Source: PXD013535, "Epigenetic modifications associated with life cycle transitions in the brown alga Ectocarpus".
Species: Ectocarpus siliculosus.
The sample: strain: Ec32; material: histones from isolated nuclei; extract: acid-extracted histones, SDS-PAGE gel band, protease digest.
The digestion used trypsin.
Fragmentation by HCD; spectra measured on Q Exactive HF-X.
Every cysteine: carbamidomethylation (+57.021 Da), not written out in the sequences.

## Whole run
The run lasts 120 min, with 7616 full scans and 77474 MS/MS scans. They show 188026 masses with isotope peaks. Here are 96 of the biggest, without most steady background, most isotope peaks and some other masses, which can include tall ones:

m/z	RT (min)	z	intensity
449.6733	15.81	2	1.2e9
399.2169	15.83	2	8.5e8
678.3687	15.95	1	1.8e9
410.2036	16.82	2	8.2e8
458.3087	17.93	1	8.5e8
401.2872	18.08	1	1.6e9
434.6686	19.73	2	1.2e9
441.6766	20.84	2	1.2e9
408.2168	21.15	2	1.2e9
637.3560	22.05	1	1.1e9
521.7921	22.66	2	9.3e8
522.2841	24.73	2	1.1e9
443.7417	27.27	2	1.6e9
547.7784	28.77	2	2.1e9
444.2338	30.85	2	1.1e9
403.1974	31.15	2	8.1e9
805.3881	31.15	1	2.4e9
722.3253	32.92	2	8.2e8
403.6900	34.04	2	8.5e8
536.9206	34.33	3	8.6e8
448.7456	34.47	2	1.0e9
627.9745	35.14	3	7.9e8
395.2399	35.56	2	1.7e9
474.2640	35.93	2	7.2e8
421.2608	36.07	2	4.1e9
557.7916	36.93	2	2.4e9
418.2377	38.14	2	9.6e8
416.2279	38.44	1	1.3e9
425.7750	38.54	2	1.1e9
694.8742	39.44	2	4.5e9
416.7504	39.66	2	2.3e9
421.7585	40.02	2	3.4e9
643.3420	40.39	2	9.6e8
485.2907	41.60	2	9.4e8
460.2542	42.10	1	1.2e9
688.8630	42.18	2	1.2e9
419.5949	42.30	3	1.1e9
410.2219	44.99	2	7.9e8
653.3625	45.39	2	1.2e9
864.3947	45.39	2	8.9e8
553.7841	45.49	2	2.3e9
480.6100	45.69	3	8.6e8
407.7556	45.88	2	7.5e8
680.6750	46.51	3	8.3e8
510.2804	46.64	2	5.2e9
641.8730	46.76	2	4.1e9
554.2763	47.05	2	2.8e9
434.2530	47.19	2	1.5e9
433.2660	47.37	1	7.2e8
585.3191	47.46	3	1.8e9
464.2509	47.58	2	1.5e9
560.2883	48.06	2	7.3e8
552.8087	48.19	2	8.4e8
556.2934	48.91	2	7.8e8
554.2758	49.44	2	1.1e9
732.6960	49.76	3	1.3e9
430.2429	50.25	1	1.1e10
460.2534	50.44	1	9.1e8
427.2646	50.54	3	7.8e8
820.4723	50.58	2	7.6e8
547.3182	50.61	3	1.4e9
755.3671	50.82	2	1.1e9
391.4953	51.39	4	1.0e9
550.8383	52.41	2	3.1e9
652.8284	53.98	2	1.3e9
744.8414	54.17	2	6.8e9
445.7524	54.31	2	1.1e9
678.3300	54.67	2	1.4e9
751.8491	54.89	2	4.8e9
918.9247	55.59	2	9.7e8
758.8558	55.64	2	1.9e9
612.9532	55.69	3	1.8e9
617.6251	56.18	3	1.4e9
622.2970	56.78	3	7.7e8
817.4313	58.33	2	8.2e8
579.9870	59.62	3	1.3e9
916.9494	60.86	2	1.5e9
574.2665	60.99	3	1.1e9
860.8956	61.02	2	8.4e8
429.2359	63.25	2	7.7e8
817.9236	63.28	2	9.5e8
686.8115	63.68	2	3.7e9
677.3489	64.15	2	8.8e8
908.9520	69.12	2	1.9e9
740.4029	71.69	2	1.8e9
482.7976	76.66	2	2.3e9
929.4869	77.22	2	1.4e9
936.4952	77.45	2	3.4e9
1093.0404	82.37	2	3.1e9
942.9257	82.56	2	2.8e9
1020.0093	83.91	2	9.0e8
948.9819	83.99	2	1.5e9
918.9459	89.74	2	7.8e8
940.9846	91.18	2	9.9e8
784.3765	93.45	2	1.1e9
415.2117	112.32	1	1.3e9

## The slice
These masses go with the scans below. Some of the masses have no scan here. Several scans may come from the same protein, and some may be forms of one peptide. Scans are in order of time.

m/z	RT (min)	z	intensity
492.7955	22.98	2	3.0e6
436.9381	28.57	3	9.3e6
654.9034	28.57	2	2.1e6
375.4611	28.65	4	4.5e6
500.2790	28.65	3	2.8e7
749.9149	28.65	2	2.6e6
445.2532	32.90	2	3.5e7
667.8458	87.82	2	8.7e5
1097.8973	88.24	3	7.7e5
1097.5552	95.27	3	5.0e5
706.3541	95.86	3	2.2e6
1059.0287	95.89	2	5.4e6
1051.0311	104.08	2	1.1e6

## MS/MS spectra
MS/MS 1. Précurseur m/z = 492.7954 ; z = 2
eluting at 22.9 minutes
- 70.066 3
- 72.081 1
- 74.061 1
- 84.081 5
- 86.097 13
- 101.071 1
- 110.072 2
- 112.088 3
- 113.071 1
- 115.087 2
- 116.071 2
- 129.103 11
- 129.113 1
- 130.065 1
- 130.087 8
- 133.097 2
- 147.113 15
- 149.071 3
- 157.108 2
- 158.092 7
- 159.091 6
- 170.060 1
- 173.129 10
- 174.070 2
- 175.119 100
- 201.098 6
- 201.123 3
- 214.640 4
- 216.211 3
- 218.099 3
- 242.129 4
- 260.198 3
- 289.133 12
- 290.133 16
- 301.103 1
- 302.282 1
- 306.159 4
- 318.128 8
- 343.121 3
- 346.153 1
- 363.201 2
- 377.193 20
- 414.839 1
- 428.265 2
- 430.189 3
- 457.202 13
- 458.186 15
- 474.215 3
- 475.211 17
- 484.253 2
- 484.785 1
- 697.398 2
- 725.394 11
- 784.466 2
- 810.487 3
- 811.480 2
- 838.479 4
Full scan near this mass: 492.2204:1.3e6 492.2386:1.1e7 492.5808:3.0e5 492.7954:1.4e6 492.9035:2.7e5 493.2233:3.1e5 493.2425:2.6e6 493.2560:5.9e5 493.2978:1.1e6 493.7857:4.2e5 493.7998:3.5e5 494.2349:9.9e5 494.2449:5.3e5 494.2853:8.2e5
Annotation:
147.113  y1
260.198  y2
784.466  y7
201.123  b2
725.394  b7
363.201  b7(2+)
838.479  b8
129.103  y1-H2O
130.087  y1-NH3
74.061  a1
173.129  a2
697.398  a7
810.487  a8
70.066  imm. P
72.081  imm. V
84.081  imm. K-NH3
86.097  imm. L/I
112.088  imm. R-NH3
129.113  imm. R
Proposed peptides:
  TVERPAAIK, probability 25%

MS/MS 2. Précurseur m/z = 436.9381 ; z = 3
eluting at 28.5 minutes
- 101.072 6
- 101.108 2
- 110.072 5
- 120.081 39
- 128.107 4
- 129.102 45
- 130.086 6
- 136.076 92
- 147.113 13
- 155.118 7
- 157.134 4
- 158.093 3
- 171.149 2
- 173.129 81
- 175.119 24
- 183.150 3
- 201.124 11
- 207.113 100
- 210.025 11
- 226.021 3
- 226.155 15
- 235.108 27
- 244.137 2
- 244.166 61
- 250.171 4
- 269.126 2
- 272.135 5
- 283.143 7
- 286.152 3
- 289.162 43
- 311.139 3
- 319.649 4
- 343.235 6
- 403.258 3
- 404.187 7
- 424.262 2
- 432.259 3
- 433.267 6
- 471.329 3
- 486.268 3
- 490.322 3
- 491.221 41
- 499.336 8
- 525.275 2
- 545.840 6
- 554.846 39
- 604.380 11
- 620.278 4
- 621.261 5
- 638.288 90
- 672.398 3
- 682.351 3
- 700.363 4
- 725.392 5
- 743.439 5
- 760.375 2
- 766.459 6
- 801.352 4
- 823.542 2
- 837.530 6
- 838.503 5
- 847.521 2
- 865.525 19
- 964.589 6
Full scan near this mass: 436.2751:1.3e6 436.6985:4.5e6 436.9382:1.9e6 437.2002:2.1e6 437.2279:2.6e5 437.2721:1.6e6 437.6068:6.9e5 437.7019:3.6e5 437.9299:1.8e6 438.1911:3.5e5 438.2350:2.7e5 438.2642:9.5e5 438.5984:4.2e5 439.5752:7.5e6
Annotation:
147.113  y1
244.166  y2
343.235  y3
471.329  y4
823.542  y8
490.322  y9(2+)
554.846  y10(2+)
604.380  y11(2+)
403.258  y11(3+)
201.124  b2
486.268  b4
725.392  b7
129.102  y1-H2O
130.086  y1-NH3
226.155  y2-H2O
545.840  y10-H2O(2+)
173.129  a2
101.108  imm. K
Proposed peptides:
  TVERPAAIKVPK, probability 99%

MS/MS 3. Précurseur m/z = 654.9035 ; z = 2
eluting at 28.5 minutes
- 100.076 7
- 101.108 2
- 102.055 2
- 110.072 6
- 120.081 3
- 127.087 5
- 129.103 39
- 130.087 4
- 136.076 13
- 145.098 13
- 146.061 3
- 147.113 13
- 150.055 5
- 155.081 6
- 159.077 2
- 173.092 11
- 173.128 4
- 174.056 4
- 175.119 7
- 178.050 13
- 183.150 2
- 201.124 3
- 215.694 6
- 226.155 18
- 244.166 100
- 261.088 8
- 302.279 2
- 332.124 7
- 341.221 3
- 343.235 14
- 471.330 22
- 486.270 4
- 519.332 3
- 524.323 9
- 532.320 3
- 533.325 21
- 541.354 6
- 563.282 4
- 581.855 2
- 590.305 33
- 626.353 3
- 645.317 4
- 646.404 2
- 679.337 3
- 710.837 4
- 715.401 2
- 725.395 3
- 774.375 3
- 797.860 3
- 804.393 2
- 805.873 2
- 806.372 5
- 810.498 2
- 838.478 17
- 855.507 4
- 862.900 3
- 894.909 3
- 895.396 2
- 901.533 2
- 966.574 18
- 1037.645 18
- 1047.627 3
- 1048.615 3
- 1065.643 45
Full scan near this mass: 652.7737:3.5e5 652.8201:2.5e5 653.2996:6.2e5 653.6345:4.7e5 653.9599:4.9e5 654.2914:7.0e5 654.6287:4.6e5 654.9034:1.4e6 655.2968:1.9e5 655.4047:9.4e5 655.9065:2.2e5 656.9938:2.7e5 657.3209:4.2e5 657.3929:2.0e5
The same neutral mass as scan 2, at another charge and at about the same time. Shared peaks include that scan's b2, b4, b7, y1, y2, y3 and y4.
Annotation:
147.113  y1
244.166  y2
343.235  y3
471.330  y4
201.124  b2
486.270  b4
725.395  b7
838.478  b8
966.574  b9
1065.643  b10
533.325  b10(2+)
581.855  b11(2+)
129.103  y1-H2O
130.087  y1-NH3
226.155  y2-H2O
1047.627  b10-H2O
1048.615  b10-NH3
524.323  b10-H2O(2+)
173.128  a2
1037.645  a10
101.108  imm. K
102.055  imm. E
Proposed peptides:
  TVERPAAIKVPK, probability 99%

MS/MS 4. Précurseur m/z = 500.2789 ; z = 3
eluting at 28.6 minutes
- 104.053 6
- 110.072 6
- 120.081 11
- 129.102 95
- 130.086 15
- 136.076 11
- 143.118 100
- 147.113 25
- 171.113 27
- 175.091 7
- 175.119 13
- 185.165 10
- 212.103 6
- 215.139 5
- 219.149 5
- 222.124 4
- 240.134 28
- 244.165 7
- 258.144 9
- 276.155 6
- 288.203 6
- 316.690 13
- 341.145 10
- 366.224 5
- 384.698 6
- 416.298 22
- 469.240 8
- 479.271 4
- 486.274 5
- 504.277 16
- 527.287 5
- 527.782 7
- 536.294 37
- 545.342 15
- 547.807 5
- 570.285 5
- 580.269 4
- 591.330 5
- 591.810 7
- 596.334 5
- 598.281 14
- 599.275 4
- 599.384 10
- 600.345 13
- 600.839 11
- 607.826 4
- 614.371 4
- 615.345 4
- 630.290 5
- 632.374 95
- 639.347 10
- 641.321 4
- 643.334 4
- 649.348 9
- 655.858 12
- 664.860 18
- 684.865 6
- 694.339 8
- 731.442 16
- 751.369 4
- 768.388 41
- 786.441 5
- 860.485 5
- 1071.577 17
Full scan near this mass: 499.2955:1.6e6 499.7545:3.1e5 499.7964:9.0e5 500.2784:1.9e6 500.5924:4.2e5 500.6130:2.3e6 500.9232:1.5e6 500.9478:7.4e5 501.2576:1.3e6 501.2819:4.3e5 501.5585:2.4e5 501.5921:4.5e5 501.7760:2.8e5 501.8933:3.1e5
Annotation:
147.113  y1
416.298  y3
545.342  y4
632.374  y5
316.690  y5(2+)
731.442  y6
366.224  y6(2+)
860.485  y7
1071.577  y9
536.294  y9(2+)
600.345  y10(2+)
664.860  y11(2+)
171.113  b2
639.347  b6
768.388  b7
384.698  b7(2+)
129.102  y1-H2O
130.086  y1-NH3
615.345  y5-NH3
527.287  y9-H2O(2+)
527.782  y9-NH3(2+)
591.330  y10-H2O(2+)
655.858  y11-H2O(2+)
751.369  b7-NH3
469.240  b9-NH3(2+)
143.118  a2
212.103  internal PN
240.134  internal EK-H2O
258.144  internal EK
341.145  internal PNE
Proposed peptides:
  GLEKPNEVSELRK, probability 99%

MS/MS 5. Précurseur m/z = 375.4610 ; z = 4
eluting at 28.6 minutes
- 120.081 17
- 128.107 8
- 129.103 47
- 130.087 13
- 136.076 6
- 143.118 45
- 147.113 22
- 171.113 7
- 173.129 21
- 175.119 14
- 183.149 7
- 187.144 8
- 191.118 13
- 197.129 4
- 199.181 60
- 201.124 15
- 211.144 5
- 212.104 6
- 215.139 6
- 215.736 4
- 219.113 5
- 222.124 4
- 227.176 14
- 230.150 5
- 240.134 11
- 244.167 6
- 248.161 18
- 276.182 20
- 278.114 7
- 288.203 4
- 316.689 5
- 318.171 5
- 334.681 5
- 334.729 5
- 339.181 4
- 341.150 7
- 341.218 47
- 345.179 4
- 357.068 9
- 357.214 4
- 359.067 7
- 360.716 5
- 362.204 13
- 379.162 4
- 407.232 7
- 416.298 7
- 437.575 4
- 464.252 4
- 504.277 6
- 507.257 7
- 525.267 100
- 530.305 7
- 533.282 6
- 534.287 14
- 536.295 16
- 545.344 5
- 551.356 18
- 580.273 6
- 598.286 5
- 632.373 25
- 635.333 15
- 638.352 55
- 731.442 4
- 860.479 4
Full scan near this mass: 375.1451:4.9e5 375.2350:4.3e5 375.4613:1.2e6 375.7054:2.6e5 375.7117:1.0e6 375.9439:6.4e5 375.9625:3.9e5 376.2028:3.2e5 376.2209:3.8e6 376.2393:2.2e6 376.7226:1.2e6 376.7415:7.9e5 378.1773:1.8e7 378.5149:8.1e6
The same neutral mass as scan 4, at another charge and at about the same time. The peaks in common include that scan's y1, y3, y4, y5, y5(2+), y6, y7 and y9(2+).
Annotation:
147.113  y1
416.298  y3
545.344  y4
632.373  y5
316.689  y5(2+)
731.442  y6
860.479  y7
536.295  y9(2+)
171.113  b2
129.103  y1-H2O
130.087  y1-NH3
143.118  a2
Proposed peptides:
  GLEKPNEVSELRK, probability 99%

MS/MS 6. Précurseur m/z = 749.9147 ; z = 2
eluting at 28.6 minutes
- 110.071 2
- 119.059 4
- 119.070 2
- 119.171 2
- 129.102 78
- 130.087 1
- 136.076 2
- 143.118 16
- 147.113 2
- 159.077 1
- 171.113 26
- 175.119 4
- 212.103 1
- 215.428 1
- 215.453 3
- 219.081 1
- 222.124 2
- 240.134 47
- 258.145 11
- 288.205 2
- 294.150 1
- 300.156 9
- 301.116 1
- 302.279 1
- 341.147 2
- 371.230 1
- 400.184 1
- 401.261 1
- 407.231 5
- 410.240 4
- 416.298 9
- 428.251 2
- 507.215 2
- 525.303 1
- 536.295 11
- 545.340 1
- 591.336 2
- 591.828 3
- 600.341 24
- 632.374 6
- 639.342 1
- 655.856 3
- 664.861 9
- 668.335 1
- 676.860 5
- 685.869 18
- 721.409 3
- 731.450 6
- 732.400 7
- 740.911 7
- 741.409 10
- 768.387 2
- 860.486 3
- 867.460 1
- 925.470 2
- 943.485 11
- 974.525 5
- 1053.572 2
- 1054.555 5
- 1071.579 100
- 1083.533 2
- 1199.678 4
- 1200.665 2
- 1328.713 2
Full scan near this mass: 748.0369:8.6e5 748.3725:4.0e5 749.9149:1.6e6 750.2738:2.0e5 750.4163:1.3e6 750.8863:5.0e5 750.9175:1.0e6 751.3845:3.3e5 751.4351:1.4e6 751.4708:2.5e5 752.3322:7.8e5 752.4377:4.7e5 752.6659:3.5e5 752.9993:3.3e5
Same neutral mass as scan 4, in a different charge state and at about the same time. The peaks in common include scan 4's y4, y5, y6, y7, y9, y9(2+), y10(2+) and y11(2+).
Annotation:
147.113  y1
416.298  y3
545.340  y4
632.374  y5
731.450  y6
860.486  y7
974.525  y8
1071.579  y9
536.295  y9(2+)
1199.678  y10
600.341  y10(2+)
1328.713  y11
664.861  y11(2+)
721.409  y12(2+)
171.113  b2
300.156  b3
428.251  b4
525.303  b5
639.342  b6
768.387  b7
867.460  b8
1083.533  b10
676.860  b12(2+)
129.102  y1-H2O
130.087  y1-NH3
1053.572  y9-H2O
1054.555  y9-NH3
591.336  y10-H2O(2+)
591.828  y10-NH3(2+)
655.856  y11-H2O(2+)
410.240  b4-H2O
143.118  a2
740.911  prec-H2O(2+)
741.409  prec-NH3(2+)
212.103  internal PN
240.134  internal EK-H2O
258.145  internal EK
341.147  internal PNE
371.230  internal LEK
Proposed peptides:
  GLEKPNEVSELRK, probability 99%

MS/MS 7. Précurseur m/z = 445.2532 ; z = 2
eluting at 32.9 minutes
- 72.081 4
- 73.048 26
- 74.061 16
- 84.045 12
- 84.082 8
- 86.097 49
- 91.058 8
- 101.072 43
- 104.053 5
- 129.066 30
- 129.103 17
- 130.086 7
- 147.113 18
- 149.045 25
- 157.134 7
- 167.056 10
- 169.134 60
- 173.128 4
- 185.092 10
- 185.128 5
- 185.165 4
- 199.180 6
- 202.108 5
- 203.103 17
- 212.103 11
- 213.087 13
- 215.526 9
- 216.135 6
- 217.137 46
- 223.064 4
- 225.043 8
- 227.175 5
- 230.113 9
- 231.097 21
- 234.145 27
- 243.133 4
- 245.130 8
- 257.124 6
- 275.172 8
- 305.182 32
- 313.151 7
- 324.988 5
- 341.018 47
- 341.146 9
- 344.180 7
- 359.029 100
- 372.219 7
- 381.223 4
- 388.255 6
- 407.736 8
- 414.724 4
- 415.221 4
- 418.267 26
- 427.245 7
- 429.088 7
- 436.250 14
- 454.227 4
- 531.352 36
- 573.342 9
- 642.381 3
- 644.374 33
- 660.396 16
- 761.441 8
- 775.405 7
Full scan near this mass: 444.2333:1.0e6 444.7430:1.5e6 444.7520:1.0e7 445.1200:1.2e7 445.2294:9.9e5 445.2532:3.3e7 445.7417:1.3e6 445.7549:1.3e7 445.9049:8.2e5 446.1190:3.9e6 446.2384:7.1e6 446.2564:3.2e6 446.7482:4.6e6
Annotation:
147.113  y1
234.145  y2
305.182  y3
418.267  y4
531.352  y5
660.396  y6
761.441  y7
381.223  y7(2+)
129.066  b2
230.113  b3
129.103  y1-H2O
130.086  y1-NH3
216.135  y2-H2O
642.381  y6-H2O
372.219  y7-H2O(2+)
407.736  y8-H2O(2+)
212.103  b3-H2O
341.146  b4-H2O
454.227  b5-H2O
101.072  a2
436.250  prec-H2O(2+)
344.180  internal TEI
415.221  internal ATEI
74.061  imm. T
84.045  imm. E-H2O
84.082  imm. K-NH3
86.097  imm. L/I
Proposed peptides:
  GATEILASK, probability 99%

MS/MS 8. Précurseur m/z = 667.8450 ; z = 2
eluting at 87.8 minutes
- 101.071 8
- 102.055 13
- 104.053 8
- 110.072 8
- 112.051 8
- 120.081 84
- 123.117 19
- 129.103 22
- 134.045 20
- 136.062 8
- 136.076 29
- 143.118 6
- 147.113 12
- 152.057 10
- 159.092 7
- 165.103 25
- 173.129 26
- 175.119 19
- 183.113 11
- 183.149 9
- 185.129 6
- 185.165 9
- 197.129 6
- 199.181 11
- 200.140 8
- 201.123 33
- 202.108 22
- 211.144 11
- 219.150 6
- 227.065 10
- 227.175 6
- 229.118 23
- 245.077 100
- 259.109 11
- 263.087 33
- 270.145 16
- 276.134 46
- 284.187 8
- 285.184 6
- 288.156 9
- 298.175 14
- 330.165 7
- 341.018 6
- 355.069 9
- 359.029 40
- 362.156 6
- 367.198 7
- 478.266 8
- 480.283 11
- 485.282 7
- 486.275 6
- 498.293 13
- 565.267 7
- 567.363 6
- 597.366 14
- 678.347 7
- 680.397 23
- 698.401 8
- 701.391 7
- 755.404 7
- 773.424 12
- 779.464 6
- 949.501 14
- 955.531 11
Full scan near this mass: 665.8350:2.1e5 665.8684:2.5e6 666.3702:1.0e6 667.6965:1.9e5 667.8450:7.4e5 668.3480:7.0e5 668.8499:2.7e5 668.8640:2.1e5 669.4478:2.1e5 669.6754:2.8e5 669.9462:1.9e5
Annotation:
134.045  y1
263.087  y2
362.156  y3
276.134  b2
486.275  b4
773.424  b7
245.077  y2-H2O
259.109  b2-NH3
755.404  b7-H2O
955.531  b9-H2O
270.145  internal LSS-H2O
288.156  internal LSS
298.175  internal PLS
330.165  internal TVE
498.293  internal PLSSL
597.366  internal PLSSLV
101.071  imm. Q
102.055  imm. E
120.081  imm. F
Proposed peptides:
  FQPLSSLVTVED, probability 99%

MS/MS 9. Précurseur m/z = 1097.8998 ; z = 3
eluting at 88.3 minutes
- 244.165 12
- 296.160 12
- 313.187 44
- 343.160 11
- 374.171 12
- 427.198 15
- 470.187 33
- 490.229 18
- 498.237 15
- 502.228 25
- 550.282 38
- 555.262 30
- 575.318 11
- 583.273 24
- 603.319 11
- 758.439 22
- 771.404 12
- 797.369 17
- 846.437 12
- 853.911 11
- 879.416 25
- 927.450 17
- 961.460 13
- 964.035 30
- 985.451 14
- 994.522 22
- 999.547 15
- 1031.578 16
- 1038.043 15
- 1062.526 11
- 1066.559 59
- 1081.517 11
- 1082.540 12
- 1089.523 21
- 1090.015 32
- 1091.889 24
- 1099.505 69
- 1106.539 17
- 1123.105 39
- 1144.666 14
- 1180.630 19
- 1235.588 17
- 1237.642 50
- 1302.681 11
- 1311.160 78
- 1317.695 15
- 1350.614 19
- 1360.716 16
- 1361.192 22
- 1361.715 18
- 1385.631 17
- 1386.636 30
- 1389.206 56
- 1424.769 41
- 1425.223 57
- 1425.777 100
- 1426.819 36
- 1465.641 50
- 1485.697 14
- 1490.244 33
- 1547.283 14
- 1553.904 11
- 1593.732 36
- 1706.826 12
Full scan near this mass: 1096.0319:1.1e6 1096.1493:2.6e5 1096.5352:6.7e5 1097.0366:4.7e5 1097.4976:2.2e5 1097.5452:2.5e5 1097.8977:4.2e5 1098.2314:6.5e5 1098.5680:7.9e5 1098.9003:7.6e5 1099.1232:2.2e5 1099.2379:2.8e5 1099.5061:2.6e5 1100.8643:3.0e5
Annotation:
758.439  y14(2+)
994.522  y19(2+)
1038.043  y20(2+)
1066.559  y21(2+)
1123.105  y22(2+)
1180.630  y23(2+)
1237.642  y24(2+)
1311.160  y25(2+)
1360.716  y26(2+)
1389.206  y27(2+)
1490.244  y29(2+)
313.187  b3
1302.681  y25-NH3(2+)
296.160  b3-NH3
427.198  b4-NH3
498.237  b5-NH3
555.262  b6-NH3
1091.889  prec-H2O(3+)
343.160  internal NDL
490.229  internal FNDL
Proposed peptides:
  QAIMAGVFNDLGSGSNVDVTVIRPGGETAIFR, probability 90%

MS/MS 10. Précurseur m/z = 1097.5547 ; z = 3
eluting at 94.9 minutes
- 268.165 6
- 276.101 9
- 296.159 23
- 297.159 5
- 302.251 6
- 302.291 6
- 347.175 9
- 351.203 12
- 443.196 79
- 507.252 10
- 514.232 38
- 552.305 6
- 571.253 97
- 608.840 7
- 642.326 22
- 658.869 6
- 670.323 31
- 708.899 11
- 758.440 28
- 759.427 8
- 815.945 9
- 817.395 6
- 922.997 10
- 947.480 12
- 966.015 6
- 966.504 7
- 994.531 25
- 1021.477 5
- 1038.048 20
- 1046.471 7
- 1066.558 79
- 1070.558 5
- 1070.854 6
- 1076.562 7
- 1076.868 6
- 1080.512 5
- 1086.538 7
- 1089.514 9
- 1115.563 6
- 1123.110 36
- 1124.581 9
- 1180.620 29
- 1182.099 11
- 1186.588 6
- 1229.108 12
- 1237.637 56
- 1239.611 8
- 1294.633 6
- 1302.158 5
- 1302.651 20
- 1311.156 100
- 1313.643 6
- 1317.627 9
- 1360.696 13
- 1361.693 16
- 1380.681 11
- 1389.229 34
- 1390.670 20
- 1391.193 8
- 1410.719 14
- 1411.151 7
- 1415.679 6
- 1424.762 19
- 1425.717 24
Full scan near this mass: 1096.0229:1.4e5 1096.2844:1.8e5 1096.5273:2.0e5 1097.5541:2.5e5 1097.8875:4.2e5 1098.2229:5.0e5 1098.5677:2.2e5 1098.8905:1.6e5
Against scan 9, this peptide measures about 1.04 Da lighter. Shared peaks include that scan's y20(2+), y21(2+), y22(2+), y23(2+), y24(2+), y25(2+), y26(2+) and y27(2+).
Annotation:
947.480  y9
552.305  y10(2+)
608.840  y11(2+)
708.899  y13(2+)
758.440  y14(2+)
815.945  y15(2+)
966.015  y18(2+)
994.531  y19(2+)
1038.048  y20(2+)
1066.558  y21(2+)
1123.110  y22(2+)
1180.620  y23(2+)
1237.637  y24(2+)
1311.156  y25(2+)
1360.696  y26(2+)
1389.229  y27(2+)
296.159  b3
443.196  b4
514.232  b5
571.253  b6
670.323  b7
817.395  b8
1046.471  b10
1229.108  y24-NH3(2+)
1302.158  y25-H2O(2+)
1302.651  y25-NH3(2+)
1380.681  y27-NH3(2+)
507.252  b6-CH4SO
268.165  a3
642.326  a7
276.101  internal M[Oxidation]AG
Proposed peptides:
  [Gln->pyro-Glu]-QAIM[Oxidation]AGVFNDLGSGSNVDVTVIRPGGETAIFR, probability 99%

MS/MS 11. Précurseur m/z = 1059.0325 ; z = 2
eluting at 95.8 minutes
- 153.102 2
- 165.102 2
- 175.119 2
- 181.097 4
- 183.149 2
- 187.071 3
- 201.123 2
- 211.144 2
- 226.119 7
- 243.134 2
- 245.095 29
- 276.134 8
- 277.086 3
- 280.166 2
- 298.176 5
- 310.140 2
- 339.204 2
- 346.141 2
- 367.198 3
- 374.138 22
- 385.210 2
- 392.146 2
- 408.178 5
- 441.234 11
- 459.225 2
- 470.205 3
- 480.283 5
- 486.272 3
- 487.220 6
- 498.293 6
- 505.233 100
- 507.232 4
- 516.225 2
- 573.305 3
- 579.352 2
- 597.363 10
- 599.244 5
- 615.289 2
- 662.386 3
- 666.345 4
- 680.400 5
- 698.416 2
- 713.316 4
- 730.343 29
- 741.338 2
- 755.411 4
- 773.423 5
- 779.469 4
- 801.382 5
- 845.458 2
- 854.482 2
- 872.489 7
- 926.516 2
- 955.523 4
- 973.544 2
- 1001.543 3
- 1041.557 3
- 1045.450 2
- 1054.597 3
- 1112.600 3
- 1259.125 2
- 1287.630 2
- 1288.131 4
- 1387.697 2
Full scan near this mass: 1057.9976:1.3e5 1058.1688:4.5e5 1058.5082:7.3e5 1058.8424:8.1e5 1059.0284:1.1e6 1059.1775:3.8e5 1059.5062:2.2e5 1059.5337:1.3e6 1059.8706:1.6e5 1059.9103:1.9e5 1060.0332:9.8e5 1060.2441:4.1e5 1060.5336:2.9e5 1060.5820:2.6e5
Against scan 8, the neutral mass is about 782.37 Da heavier. Recurring here: that scan's b2, b4 and b7. Shifted by that mass: that scan's y2 to 1045.450 (y9 here).
Annotation:
408.178  y3
505.233  y4
730.343  y6
801.382  y7
1045.450  y9
276.134  b2
486.272  b4
573.305  b5
773.423  b7
872.489  b8
973.544  b9
1387.697  b13
243.134  y2-H2O
441.234  y4-CH4SO
487.220  y4-H2O
615.289  y5-H2O
666.345  y6-CH4SO
713.316  y6-NH3
755.411  b7-H2O
854.482  b8-H2O
955.523  b9-H2O
1054.597  b10-H2O
183.149  internal PL-CO
187.071  internal DA
201.123  internal LS
211.144  internal PL
226.119  internal QP
245.095  internal PM[Oxidation]
277.086  internal M[Oxidation]E
280.166  internal PLS-H2O
298.176  internal PLS
339.204  internal QPL
374.138  internal PM[Oxidation]E
385.210  internal PLSS
470.205  internal PQPM[Oxidation]
498.293  internal PLSSL
597.363  internal PLSSLV
Proposed peptides:
  FQPLSSLVTVEDAPQPM[Oxidation]EI, probability 99%

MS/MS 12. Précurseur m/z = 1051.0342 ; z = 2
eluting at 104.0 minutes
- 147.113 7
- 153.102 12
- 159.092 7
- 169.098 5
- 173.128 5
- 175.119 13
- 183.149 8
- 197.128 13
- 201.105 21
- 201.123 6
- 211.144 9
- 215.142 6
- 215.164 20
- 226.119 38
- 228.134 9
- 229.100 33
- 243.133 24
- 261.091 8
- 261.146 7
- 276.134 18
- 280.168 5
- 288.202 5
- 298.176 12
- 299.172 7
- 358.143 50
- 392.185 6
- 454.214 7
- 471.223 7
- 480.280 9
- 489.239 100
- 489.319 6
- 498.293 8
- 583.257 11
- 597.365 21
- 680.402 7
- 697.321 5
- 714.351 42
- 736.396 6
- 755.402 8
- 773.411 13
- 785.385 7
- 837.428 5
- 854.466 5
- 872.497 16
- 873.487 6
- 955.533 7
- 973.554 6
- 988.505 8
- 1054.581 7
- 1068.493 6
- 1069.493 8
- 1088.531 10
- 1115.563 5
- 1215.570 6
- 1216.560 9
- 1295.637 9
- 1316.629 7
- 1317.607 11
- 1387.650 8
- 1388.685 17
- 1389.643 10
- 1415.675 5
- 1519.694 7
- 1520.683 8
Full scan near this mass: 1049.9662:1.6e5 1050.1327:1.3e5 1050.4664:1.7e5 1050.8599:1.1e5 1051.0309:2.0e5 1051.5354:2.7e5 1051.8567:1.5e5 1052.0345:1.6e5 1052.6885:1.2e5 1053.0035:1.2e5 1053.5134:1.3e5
Relative to scan 11, this peptide measures about 16.00 Da lighter. Shared peaks include that scan's b2, b7, b8 and b9. Shifted by that mass: scan 11's y3 to 392.185, y4 to 489.239, y6 to 714.351, y7 to 785.385.
Annotation:
261.146  y2
392.185  y3
489.239  y4
714.351  y6
785.385  y7
276.134  b2
773.411  b7
872.497  b8
973.554  b9
243.133  y2-H2O
471.223  y4-H2O
697.321  y6-NH3
755.402  b7-H2O
854.466  b8-H2O
955.533  b9-H2O
1054.581  b10-H2O
280.168  internal PLS-H2O
298.176  internal PLS
358.143  internal PME
454.214  internal PQPM
498.293  internal PLSSL
583.257  internal PQPME
597.365  internal PLSSLV
Proposed peptides:
  FQPLSSLVTVEDAPQPMEI, probability 99%

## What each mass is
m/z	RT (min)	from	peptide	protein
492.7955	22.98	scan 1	TVERPAAIK (only a guess)	proteasome endopeptidase complex (D7FSE0), if the peptide is right
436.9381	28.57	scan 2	TVERPAAIKVPK	proteasome endopeptidase complex (D7FSE0)
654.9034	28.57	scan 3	TVERPAAIKVPK	proteasome endopeptidase complex (D7FSE0)
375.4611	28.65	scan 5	GLEKPNEVSELRK	proteasome endopeptidase complex (D7FSE0)
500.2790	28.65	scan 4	GLEKPNEVSELRK	proteasome endopeptidase complex (D7FSE0)
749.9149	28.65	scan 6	GLEKPNEVSELRK	proteasome endopeptidase complex (D7FSE0)
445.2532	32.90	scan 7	GATEILASK	proteasome endopeptidase complex (D7FSE0)
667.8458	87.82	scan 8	FQPLSSLVTVED	proteasome endopeptidase complex (D7FSE0)
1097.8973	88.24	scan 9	QAIMAGVFNDLGSGSNVDVTVIRPGGETAIFR	proteasome endopeptidase complex (D7FSE0)
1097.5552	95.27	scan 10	[Gln->pyro-Glu]-QAIM[Oxidation]AGVFNDLGSGSNVDVTVIRPGGETAIFR	proteasome endopeptidase complex (D7FSE0)
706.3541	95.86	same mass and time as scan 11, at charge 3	FQPLSSLVTVEDAPQPM[Oxidation]EI	proteasome endopeptidase complex (D7FSE0)
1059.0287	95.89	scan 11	FQPLSSLVTVEDAPQPM[Oxidation]EI	proteasome endopeptidase complex (D7FSE0)
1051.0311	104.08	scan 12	FQPLSSLVTVEDAPQPMEI	proteasome endopeptidase complex (D7FSE0)

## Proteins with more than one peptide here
- Scans 2, 3, 4, 5, 6, 7, 8, 9, 10, 11 and 12: 6 peptides of proteasome endopeptidase complex (Esi_0232_0007, D7FSE0). These scans cover residues 223-307 of its 307 residues. Scan 1 may belong here too.